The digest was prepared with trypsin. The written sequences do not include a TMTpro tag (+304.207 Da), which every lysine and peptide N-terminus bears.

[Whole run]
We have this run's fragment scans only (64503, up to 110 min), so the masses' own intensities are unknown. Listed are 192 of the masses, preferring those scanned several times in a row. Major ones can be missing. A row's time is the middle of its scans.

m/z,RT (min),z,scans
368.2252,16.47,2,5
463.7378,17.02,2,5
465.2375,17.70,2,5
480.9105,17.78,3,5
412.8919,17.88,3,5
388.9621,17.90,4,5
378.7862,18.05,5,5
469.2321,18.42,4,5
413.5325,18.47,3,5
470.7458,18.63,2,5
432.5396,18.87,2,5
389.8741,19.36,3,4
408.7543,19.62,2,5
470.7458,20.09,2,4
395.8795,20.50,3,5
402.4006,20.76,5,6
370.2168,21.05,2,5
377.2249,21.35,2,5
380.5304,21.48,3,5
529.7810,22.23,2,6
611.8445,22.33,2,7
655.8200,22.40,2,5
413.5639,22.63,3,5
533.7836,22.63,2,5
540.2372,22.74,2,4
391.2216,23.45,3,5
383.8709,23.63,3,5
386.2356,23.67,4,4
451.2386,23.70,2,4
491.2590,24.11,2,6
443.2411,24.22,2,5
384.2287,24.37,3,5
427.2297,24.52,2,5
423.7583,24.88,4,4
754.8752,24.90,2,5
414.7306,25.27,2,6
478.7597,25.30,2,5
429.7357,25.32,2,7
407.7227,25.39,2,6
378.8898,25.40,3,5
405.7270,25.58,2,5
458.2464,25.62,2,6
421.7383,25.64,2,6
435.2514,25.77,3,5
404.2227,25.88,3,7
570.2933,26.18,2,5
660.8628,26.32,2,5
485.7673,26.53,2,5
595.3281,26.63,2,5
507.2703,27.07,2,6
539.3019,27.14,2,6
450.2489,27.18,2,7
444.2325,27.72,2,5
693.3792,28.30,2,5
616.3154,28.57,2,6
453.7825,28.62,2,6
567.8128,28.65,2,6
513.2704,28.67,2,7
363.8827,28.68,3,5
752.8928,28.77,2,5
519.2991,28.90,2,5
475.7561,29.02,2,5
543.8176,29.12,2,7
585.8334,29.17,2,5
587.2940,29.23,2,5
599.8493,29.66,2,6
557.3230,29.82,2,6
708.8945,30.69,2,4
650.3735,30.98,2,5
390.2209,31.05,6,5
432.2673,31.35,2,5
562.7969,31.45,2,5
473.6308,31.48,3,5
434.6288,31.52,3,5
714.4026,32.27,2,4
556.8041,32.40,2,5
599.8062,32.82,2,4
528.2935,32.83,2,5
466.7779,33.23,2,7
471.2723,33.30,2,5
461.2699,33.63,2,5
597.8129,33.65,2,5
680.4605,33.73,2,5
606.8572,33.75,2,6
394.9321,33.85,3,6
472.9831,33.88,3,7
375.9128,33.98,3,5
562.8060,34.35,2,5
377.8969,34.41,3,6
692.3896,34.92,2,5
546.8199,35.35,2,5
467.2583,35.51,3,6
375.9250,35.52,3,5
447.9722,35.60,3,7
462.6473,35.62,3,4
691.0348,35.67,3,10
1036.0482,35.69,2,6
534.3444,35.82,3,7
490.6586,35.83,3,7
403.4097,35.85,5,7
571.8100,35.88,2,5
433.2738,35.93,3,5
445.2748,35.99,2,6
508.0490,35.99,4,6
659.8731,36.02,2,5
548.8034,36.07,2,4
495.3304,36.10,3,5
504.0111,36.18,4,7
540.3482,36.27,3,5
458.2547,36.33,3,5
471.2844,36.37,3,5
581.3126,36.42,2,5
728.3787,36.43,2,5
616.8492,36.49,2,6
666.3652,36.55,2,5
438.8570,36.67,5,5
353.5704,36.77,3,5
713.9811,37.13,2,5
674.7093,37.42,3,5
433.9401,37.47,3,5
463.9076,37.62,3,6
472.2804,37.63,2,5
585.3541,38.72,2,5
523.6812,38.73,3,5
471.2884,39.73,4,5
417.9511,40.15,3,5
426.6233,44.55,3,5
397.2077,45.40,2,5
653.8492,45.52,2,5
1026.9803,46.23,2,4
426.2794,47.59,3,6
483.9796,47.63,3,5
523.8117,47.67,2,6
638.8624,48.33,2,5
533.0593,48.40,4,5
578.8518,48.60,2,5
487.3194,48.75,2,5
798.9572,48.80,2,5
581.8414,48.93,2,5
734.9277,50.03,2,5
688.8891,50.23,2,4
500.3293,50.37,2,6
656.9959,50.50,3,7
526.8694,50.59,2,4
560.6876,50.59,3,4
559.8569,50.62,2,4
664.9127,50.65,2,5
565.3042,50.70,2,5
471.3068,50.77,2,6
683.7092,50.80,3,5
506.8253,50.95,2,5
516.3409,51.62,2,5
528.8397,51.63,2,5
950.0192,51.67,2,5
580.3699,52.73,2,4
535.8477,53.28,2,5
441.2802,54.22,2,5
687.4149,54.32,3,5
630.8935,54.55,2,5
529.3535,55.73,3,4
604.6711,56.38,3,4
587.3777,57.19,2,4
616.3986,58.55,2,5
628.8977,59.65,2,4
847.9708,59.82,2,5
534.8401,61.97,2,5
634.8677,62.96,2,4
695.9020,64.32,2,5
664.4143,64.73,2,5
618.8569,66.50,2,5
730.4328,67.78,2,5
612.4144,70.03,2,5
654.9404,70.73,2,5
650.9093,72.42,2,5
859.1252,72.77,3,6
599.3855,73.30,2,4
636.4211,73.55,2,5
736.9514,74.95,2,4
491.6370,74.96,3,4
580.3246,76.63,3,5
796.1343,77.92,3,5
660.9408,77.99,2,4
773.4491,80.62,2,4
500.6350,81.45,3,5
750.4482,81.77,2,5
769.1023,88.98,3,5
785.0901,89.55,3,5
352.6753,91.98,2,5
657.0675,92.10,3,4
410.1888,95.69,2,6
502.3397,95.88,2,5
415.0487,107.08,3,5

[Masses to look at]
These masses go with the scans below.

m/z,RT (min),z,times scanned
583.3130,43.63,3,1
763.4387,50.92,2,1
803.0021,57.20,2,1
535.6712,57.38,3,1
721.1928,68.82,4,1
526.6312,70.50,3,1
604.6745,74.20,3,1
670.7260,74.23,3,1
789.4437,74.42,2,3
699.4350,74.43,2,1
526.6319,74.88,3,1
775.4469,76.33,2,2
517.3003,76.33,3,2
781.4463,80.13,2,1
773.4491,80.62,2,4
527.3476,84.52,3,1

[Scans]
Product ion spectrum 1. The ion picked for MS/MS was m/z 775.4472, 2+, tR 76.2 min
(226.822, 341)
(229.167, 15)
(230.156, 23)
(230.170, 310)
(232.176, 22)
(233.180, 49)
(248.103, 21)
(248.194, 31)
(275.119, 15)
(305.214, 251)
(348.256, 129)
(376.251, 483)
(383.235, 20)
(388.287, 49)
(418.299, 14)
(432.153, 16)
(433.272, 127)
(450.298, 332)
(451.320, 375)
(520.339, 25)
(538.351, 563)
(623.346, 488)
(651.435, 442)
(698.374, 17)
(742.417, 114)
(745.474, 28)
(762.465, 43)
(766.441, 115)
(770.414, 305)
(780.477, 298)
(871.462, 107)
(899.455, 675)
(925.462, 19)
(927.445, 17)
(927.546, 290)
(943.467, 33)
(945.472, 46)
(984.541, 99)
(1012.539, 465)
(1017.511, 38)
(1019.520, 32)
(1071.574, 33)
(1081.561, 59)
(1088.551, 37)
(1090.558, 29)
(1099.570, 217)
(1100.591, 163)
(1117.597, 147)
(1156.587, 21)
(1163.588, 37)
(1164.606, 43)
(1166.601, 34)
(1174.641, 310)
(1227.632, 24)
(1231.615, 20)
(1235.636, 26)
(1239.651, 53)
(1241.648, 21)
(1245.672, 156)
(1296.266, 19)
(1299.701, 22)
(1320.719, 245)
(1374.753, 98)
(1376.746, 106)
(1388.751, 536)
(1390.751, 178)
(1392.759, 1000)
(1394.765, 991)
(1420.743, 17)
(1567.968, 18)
Plausible peptides: {"AGW(kyn)FELSK": "fairly confident, 90%"}
Labelled peaks: 451.320 = y1, 538.351 = y2, 651.435 = y3, 780.477 = y4, 927.546 = y5, 1174.641 = y7, 376.251 = b1, 433.272 = b2, 623.346 = b3, 770.414 = b4, 899.455 = b5, 1012.539 = b6, 1099.570 = b7, 520.339 = y2-H2O, 762.465 = y4-H2O, 1100.591 = y6-NH3, 1081.561 = b7-H2O, 348.256 = a1, 742.417 = a4, 871.462 = a5, 984.541 = a6, 1071.574 = a7, 766.441 = parent-H2O^2, 248.103 = int. GW(kyn), 305.214 = intact tag

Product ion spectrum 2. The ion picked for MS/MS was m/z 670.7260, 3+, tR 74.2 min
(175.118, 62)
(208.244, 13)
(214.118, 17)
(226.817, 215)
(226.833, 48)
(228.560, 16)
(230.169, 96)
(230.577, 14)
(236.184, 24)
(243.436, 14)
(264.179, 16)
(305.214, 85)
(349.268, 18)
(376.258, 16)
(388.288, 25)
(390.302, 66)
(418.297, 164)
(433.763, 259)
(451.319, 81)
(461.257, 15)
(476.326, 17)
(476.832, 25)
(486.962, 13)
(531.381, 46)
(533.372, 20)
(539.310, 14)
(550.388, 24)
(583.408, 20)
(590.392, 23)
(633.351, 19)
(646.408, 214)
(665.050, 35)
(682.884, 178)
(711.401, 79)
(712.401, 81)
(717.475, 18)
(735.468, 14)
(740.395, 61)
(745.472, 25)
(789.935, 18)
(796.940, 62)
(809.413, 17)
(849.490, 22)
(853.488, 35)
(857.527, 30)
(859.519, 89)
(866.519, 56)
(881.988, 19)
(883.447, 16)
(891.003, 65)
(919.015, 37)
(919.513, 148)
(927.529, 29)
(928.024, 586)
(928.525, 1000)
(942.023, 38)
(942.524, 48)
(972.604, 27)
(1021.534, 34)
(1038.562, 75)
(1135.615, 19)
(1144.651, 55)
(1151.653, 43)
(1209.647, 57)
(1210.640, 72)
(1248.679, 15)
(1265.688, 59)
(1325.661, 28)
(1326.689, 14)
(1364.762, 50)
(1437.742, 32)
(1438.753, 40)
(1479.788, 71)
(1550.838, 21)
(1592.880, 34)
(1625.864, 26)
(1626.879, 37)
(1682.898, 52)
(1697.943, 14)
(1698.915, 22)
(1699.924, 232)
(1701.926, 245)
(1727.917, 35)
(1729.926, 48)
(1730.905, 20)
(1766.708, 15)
Plausible peptides: {"LIDVNLGDMQKR": "confident, 99%"}
Labelled peaks: 175.118 = y1, 866.519 = y4, 433.763 = y4^2, 1038.562 = y6, 1151.653 = y7, 1265.688 = y8, 633.351 = y8^2, 1364.762 = y9, 682.884 = y9^2, 1479.788 = y10, 740.395 = y10^2, 1592.880 = y11, 796.940 = y11^2, 418.297 = b1, 531.381 = b2, 646.408 = b3, 745.472 = b4, 859.519 = b5, 972.604 = b6, 1144.651 = b8, 590.392 = y2-NH3, 849.490 = y4-NH3, 1021.534 = y6-NH3, 390.302 = a1, 665.050 = parent-NH3^3, 305.214 = intact tag

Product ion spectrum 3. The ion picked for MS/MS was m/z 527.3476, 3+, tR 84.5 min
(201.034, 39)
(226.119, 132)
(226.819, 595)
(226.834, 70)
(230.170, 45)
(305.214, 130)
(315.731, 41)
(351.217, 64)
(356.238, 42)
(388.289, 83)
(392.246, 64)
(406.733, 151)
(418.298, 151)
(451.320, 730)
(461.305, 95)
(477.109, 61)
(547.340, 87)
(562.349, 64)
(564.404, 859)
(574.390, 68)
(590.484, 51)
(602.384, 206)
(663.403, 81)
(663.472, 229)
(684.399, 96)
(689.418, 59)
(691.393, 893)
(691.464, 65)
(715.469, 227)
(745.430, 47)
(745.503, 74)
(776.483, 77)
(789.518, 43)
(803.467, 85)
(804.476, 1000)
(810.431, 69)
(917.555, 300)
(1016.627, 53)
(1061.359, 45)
Plausible peptides: {"LSGELLVLK": "leaning, 80%", "ISGELLVLK": "doubtful, 20%"}
The I/L forms fit the peaks equally well.
Labelled peaks for the leading candidate: 451.320 = y1, 564.404 = y2, 663.472 = y3, 418.298 = b1, 562.349 = b3, 691.393 = b4, 804.476 = b5, 917.555 = b6, 1016.627 = b7, 663.403 = a4, 776.483 = a5, 305.214 = intact tag

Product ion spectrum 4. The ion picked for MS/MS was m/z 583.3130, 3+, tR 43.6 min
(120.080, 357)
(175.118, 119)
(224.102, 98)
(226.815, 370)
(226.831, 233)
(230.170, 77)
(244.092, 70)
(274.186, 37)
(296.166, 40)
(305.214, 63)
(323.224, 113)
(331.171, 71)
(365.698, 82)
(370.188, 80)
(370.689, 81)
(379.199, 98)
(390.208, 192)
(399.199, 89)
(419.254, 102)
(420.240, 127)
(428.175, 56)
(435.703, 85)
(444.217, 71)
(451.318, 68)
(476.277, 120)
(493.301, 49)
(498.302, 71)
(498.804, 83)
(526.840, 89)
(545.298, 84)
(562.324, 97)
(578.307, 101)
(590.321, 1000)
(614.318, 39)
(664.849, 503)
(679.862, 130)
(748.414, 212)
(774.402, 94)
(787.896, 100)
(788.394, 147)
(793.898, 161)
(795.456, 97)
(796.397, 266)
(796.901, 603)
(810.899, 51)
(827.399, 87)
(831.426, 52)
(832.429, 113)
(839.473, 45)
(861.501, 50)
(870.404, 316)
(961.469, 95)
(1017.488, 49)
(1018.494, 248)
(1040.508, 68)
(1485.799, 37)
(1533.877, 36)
Plausible peptides: {"DTGIGIPERDQSR": "confident, 99%"}
Labelled peaks: 175.118 = y1, 390.208 = y3, 331.171 = y5^2, 444.217 = y7^2, 614.318 = y11^2, 664.849 = y12^2, 420.240 = b1, 578.307 = b3, 748.414 = b5, 861.501 = b6, 679.862 = b10^2, 870.404 = y7-NH3, 435.703 = y7-NH3^2, 1040.508 = y9-NH3, 305.214 = intact tag

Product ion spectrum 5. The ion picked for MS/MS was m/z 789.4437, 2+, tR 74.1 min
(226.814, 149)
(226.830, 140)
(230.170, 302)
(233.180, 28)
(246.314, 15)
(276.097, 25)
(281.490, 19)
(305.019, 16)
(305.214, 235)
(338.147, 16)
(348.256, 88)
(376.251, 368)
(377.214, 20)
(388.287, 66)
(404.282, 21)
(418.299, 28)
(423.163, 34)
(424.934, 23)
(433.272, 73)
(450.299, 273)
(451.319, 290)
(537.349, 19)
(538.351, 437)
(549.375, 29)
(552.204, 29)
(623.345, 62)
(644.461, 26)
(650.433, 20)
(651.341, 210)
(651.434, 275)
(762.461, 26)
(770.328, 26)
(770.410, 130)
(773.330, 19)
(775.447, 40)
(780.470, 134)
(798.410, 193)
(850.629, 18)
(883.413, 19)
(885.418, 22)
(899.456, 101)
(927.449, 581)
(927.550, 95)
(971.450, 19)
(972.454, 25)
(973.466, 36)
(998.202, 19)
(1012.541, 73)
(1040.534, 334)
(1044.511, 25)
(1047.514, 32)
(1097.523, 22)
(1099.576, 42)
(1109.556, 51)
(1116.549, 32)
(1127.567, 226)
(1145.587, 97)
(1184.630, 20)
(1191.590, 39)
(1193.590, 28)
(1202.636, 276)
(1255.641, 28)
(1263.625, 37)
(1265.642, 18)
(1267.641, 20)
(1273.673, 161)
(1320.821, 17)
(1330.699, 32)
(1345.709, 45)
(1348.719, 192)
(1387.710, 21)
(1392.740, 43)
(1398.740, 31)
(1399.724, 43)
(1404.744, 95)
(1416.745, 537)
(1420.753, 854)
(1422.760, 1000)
Compared with scan 1, the neutral mass is about 27.99 Da heavier. Recurring here: scan 1's b1, b2, y1, y2, y3, y4 and y5. Moved by the same mass: that scan's b3 to 651.341, b4 to 798.410, b5 to 927.449, b6 to 1040.534, b7 to 1127.567.
Plausible peptides: {"AGW(diox)FELSK": "fairly confident, 90%"}
Labelled peaks: 451.319 = y1, 538.351 = y2, 651.434 = y3, 780.470 = y4, 927.550 = y5, 1202.636 = y7, 376.251 = b1, 433.272 = b2, 651.341 = b3, 798.410 = b4, 927.449 = b5, 1040.534 = b6, 1127.567 = b7, 762.461 = y4-H2O, 1184.630 = y7-H2O, 1109.556 = b7-H2O, 348.256 = a1, 623.345 = a3, 770.410 = a4, 899.456 = a5, 1012.541 = a6, 1099.576 = a7, 276.097 = int. GW(diox), 423.163 = int. GW(diox)F, 552.204 = int. GW(diox)FE, 305.214 = intact tag

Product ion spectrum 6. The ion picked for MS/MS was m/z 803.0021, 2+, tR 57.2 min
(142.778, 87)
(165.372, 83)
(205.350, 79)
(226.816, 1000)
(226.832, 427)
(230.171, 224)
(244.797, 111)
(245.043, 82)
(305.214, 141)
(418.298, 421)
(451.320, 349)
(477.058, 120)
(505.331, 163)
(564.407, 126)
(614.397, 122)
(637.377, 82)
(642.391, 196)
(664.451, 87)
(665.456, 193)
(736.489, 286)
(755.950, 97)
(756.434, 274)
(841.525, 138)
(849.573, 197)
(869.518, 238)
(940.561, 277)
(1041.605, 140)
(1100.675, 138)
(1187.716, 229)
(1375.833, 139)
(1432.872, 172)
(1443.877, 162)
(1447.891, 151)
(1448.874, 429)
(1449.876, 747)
Plausible peptides: {"LSHNIATLK": "confident, 99%"}
Labelled peaks: 451.320 = y1, 564.407 = y2, 665.456 = y3, 736.489 = y4, 849.573 = y5, 1100.675 = y7, 1187.716 = y8, 418.298 = b1, 505.331 = b2, 642.391 = b3, 756.434 = b4, 869.518 = b5, 940.561 = b6, 1041.605 = b7, 614.397 = a3, 841.525 = a5, 305.214 = intact tag

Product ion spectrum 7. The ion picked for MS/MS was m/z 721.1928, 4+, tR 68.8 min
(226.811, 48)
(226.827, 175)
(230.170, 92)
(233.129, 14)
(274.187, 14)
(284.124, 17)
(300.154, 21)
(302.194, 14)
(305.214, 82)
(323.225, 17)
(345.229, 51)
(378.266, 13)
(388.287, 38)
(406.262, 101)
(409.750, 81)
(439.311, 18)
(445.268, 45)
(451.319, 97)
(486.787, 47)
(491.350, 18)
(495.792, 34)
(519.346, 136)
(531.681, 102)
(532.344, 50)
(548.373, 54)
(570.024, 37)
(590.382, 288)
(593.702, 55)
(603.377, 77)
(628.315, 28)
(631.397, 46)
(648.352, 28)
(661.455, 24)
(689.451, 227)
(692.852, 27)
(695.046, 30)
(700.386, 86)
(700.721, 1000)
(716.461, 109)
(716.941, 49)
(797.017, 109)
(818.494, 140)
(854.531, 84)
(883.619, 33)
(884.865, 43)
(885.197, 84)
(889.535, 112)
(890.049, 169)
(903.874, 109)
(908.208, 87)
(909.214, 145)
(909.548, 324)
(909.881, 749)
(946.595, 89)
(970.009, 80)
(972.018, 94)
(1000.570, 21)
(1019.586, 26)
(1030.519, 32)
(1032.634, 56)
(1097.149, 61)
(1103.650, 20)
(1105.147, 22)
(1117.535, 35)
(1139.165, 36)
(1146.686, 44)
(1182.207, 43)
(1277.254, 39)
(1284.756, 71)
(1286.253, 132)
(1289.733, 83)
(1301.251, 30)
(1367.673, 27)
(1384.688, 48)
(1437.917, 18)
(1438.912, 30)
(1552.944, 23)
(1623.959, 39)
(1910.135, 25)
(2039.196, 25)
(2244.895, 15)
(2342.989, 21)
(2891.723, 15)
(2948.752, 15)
Plausible peptides: {"TIAVEATLADYNKKK": "confident, 99%"}
Labelled peaks: 451.319 = y1, 883.619 = y2, 439.311 = y3^3, 797.017 = y5^2, 531.681 = y5^3, 854.531 = y6^2, 570.024 = y6^3, 890.049 = y7^2, 593.702 = y7^3, 946.595 = y8^2, 631.397 = y8^3, 1032.634 = y10^2, 1097.149 = y11^2, 1146.686 = y12^2, 1182.207 = y13^2, 406.262 = b1, 519.346 = b2, 590.382 = b3, 689.451 = b4, 818.494 = b5, 889.535 = b6, 1289.733 = b10, 378.266 = a1, 491.350 = a2, 661.455 = a4, 716.941 = parent-NH3^4, 300.154 = int. AVE, 305.214 = intact tag

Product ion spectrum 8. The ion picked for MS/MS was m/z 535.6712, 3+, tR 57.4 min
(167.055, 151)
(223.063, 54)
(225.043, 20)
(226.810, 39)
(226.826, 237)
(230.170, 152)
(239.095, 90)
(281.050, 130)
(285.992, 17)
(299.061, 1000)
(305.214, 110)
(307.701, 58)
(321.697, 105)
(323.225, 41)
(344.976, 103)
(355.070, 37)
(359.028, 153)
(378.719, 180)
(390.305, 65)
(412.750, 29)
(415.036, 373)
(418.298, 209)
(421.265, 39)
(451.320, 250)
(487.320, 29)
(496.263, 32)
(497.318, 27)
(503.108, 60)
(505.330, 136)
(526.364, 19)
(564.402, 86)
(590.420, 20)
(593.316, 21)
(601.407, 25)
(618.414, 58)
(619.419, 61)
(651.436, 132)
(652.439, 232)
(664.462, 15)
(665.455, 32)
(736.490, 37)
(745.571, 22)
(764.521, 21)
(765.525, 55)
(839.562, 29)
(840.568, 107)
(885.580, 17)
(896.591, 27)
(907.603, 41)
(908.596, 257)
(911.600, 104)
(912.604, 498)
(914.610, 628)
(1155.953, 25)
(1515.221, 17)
The same neutral mass as scan 6, at another charge and at about the same time. Shared peaks include scan 6's b1, b2, y1, y2, y3 and y4.
Plausible peptides: {"LSHNIATLK": "confident, 99%"}
Labelled peaks: 451.320 = y1, 564.402 = y2, 665.455 = y3, 736.490 = y4, 418.298 = b1, 505.330 = b2, 321.697 = b3^2, 378.719 = b4^2, 487.320 = b2-H2O, 390.305 = a1, 305.214 = intact tag

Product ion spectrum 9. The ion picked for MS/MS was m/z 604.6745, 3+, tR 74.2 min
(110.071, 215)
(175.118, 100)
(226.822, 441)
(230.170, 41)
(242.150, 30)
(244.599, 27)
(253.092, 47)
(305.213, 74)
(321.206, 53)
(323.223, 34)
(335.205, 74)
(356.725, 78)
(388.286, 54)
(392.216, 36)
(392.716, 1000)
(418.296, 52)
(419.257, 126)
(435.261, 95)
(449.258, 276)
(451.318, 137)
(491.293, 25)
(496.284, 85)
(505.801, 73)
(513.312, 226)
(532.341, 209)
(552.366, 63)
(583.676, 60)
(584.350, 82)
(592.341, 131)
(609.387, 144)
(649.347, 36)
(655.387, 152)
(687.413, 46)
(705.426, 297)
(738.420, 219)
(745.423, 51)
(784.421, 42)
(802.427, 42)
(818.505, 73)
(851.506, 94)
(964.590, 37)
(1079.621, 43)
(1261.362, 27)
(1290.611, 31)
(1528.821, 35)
Plausible peptides: {"NLHDLLM(ox)AAPAGLR": "confident, 99%"}
Labelled peaks: 175.118 = y1, 513.312 = y5, 584.350 = y6, 655.387 = y7, 802.427 = y8, 419.257 = b1, 532.341 = b2, 335.205 = b3^2, 784.421 = b4, 392.716 = b4^2, 449.258 = b5^2, 505.801 = b6^2, 496.284 = y5-NH3, 738.420 = y8-CH4SO, 851.506 = y9-CH4SO, 964.590 = y10-CH4SO, 1079.621 = y11-CH4SO, 242.150 = int. AGL, 253.092 = int. HD, 110.071 = immonium H, 305.213 = intact tag

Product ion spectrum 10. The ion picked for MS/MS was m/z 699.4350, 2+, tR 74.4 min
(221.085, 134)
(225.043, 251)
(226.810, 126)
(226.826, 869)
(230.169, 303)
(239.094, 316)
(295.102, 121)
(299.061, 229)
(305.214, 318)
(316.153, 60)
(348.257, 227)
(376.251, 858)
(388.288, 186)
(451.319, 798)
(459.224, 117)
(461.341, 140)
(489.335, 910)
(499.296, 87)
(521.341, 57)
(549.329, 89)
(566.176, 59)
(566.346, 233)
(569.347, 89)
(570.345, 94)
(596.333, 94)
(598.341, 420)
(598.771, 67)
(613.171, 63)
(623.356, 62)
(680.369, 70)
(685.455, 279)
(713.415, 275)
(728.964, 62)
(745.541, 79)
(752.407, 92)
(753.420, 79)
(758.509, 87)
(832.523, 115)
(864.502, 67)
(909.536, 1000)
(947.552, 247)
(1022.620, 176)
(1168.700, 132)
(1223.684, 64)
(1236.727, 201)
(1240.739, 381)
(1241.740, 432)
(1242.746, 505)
Plausible peptides: {"ALPVFDK": "fairly confident, 95%"}
Labelled peaks: 451.319 = y1, 566.346 = y2, 713.415 = y3, 909.536 = y5, 1022.620 = y6, 376.251 = b1, 489.335 = b2, 685.455 = b4, 832.523 = b5, 947.552 = b6, 348.257 = a1, 461.341 = a2, 459.224 = int. PVFD, 305.214 = intact tag

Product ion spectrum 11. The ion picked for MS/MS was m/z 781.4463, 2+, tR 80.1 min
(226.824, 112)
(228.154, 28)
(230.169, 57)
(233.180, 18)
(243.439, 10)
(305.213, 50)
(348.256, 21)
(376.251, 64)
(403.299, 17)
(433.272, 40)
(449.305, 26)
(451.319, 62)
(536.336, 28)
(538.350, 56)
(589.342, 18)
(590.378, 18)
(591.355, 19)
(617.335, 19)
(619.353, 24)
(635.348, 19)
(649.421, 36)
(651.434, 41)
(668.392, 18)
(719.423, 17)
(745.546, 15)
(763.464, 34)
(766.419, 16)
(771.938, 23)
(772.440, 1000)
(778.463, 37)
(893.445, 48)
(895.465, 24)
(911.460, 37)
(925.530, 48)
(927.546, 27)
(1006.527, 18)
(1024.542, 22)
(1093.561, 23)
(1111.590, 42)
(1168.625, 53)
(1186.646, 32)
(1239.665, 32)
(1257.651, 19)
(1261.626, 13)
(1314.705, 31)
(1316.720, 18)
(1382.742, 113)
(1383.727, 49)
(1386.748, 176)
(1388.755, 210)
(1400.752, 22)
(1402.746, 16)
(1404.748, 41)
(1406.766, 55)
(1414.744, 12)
Relative to scan 1, this peptide measures about 12.00 Da heavier. The peaks in common include that scan's b1, b2, y1, y2, y3 and y5. Moved by the same mass: that scan's b3 to 635.348, b5 to 911.460, b6 to 1024.542, y7 to 1186.646.
Plausible peptides: {"AGW(ox)FELSK": "tentative, 60%"}
Labelled peaks: 451.319 = y1, 538.350 = y2, 651.434 = y3, 927.546 = y5, 1186.646 = y7, 376.251 = b1, 433.272 = b2, 635.348 = b3, 911.460 = b5, 1024.542 = b6, 1168.625 = y7-H2O, 617.335 = b3-H2O, 893.445 = b5-H2O, 1006.527 = b6-H2O, 1093.561 = b7-H2O, 348.256 = a1, 772.440 = parent-H2O^2, 305.213 = intact tag

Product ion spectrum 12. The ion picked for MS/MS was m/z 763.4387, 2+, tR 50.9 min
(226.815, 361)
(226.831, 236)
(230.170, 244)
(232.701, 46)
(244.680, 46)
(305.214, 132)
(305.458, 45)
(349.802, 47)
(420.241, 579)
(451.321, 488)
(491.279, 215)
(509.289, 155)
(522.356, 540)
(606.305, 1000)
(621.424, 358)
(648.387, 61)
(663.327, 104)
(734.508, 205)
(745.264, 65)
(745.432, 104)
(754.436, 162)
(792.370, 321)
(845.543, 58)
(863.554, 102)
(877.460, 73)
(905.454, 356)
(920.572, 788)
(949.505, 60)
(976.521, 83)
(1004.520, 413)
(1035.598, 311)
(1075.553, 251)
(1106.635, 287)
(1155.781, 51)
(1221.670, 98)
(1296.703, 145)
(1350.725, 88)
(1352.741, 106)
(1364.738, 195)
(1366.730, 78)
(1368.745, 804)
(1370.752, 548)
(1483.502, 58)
Plausible peptides: {"DAN(deam)GELVAK": "confident, 99%"}
Labelled peaks: 451.321 = y1, 522.356 = y2, 621.424 = y3, 734.508 = y4, 863.554 = y5, 920.572 = y6, 1035.598 = y7, 1106.635 = y8, 420.241 = b1, 491.279 = b2, 606.305 = b3, 663.327 = b4, 792.370 = b5, 905.454 = b6, 1004.520 = b7, 1075.553 = b8, 845.543 = y5-H2O, 877.460 = a6, 976.521 = a7, 754.436 = parent-H2O^2, 305.214 = intact tag

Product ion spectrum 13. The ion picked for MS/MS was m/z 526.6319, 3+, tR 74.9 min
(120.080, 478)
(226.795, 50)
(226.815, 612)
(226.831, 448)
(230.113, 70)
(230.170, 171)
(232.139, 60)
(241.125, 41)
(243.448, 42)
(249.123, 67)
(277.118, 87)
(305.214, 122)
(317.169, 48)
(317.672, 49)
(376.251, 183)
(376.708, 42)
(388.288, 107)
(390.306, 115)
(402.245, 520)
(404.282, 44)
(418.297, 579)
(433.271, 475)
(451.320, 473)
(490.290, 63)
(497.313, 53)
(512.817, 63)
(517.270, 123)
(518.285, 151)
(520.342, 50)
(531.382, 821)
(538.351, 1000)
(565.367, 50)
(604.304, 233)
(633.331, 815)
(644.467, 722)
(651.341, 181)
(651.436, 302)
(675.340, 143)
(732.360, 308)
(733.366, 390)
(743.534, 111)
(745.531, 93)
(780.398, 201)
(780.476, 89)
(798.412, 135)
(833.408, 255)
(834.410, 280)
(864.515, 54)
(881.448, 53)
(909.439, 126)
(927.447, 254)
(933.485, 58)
Same neutral mass as scan 5, at another charge. Recurring here: that scan's b2, b3, b4, b5, y1, y2, y3 and y4.
Plausible peptides: {"AGW(diox)FELSK": "fairly confident, 90%"}
Labelled peaks: 451.320 = y1, 538.351 = y2, 651.436 = y3, 780.476 = y4, 376.251 = b1, 433.271 = b2, 651.341 = b3, 798.412 = b4, 927.447 = b5, 520.342 = y2-H2O, 633.331 = b3-H2O, 780.398 = b4-H2O, 909.439 = b5-H2O, 120.080 = immonium F, 305.214 = intact tag

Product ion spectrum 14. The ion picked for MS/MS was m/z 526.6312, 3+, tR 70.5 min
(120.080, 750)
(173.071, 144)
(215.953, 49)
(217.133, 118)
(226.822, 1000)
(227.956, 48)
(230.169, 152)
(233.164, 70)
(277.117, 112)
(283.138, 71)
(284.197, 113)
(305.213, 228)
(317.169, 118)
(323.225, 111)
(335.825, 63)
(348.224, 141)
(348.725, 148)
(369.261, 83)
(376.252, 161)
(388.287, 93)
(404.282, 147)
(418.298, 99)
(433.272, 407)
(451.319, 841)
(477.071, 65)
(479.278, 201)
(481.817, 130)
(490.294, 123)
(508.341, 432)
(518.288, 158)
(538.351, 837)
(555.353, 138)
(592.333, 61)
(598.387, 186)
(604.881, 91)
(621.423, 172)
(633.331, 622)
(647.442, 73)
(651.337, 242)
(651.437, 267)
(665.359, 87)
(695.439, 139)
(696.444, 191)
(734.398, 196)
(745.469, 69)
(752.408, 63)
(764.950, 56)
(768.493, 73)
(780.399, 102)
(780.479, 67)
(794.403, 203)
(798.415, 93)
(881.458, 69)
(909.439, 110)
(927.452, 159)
The same neutral mass as scan 5, in a different charge state, but 4 min earlier. Shared peaks include that scan's b2, b3, b4, b5, y1, y2, y3 and y4.
Plausible peptides: {"AGW(diox)FELSK": "fairly confident, 90%"}
Labelled peaks: 451.319 = y1, 538.351 = y2, 651.437 = y3, 780.479 = y4, 376.252 = b1, 433.272 = b2, 651.337 = b3, 798.415 = b4, 927.452 = b5, 633.331 = b3-H2O, 780.399 = b4-H2O, 909.439 = b5-H2O, 277.117 = int. FE, 120.080 = immonium F, 305.213 = intact tag

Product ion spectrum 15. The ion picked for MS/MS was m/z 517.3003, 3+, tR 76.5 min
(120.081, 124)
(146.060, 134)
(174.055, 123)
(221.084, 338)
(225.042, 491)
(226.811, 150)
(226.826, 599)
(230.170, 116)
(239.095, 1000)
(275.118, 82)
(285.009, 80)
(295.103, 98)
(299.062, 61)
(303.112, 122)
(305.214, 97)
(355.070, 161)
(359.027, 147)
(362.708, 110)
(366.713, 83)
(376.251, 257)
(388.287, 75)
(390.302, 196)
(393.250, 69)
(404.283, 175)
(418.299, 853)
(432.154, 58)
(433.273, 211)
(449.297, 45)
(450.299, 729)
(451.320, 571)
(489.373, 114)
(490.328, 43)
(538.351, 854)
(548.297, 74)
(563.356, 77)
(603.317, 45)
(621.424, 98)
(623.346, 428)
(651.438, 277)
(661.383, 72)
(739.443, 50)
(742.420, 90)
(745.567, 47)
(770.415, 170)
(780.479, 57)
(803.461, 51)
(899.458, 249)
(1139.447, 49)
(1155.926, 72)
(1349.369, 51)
The same neutral mass as scan 1, at another charge and at about the same time. Recurring here: that scan's b2, b3, b4, b5, y1, y2, y3 and y4.
Plausible peptides: {"AGW(kyn)FELSK": "fairly confident, 90%"}
Labelled peaks: 451.320 = y1, 538.351 = y2, 651.438 = y3, 780.479 = y4, 376.251 = b1, 433.273 = b2, 623.346 = b3, 770.415 = b4, 899.458 = b5, 742.420 = a4, 120.081 = immonium F, 305.214 = intact tag

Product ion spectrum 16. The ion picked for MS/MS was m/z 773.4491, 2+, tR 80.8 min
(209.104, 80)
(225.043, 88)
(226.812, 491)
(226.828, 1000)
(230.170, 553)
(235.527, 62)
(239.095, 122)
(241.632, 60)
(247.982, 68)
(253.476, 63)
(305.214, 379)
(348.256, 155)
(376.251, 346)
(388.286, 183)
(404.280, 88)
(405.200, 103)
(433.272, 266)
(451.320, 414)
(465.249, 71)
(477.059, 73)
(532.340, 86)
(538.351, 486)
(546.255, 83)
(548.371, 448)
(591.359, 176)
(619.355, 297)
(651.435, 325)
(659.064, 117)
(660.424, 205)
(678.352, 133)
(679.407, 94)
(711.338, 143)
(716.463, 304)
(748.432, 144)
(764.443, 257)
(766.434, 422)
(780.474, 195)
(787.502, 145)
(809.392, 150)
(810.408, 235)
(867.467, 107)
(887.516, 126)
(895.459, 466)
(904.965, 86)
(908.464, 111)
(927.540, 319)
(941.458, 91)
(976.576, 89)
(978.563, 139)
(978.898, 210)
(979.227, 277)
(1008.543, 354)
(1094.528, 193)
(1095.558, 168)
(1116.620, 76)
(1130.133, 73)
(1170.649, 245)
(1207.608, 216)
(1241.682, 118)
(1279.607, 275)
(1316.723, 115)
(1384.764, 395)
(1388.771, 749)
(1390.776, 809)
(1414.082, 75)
Compared with scan 15, this peptide measures about 4.00 Da lighter. Recurring here: scan 15's b1, b2, y1, y2, y3 and y4. Moved by the same mass: scan 15's b3 to 619.355, b5 to 895.459.
Plausible peptides: {"AGWFELSK": "confident, 99%"}
Labelled peaks: 451.320 = y1, 538.351 = y2, 651.435 = y3, 780.474 = y4, 927.540 = y5, 1170.649 = y7, 376.251 = b1, 433.272 = b2, 619.355 = b3, 895.459 = b5, 1008.543 = b6, 348.256 = a1, 591.359 = a3, 867.467 = a5, 764.443 = parent-H2O^2, 305.214 = intact tag

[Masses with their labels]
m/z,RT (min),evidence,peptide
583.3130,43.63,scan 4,DTGIGIPERDQSR
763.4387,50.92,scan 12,DAN(deam)GELVAK
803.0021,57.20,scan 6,LSHNIATLK
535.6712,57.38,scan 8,LSHNIATLK
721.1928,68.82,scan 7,TIAVEATLADYNKKK
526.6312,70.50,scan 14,AGW(diox)FELSK
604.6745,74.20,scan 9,NLHDLLM(ox)AAPAGLR
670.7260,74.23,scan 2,LIDVNLGDMQKR
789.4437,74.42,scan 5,AGW(diox)FELSK
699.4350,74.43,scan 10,ALPVFDK
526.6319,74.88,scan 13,AGW(diox)FELSK
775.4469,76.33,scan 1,AGW(kyn)FELSK
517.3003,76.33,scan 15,AGW(kyn)FELSK
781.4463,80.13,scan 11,AGW(ox)FELSK (uncertain)
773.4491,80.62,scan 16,AGWFELSK
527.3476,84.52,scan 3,LSGELLVLK (I or L uncertain)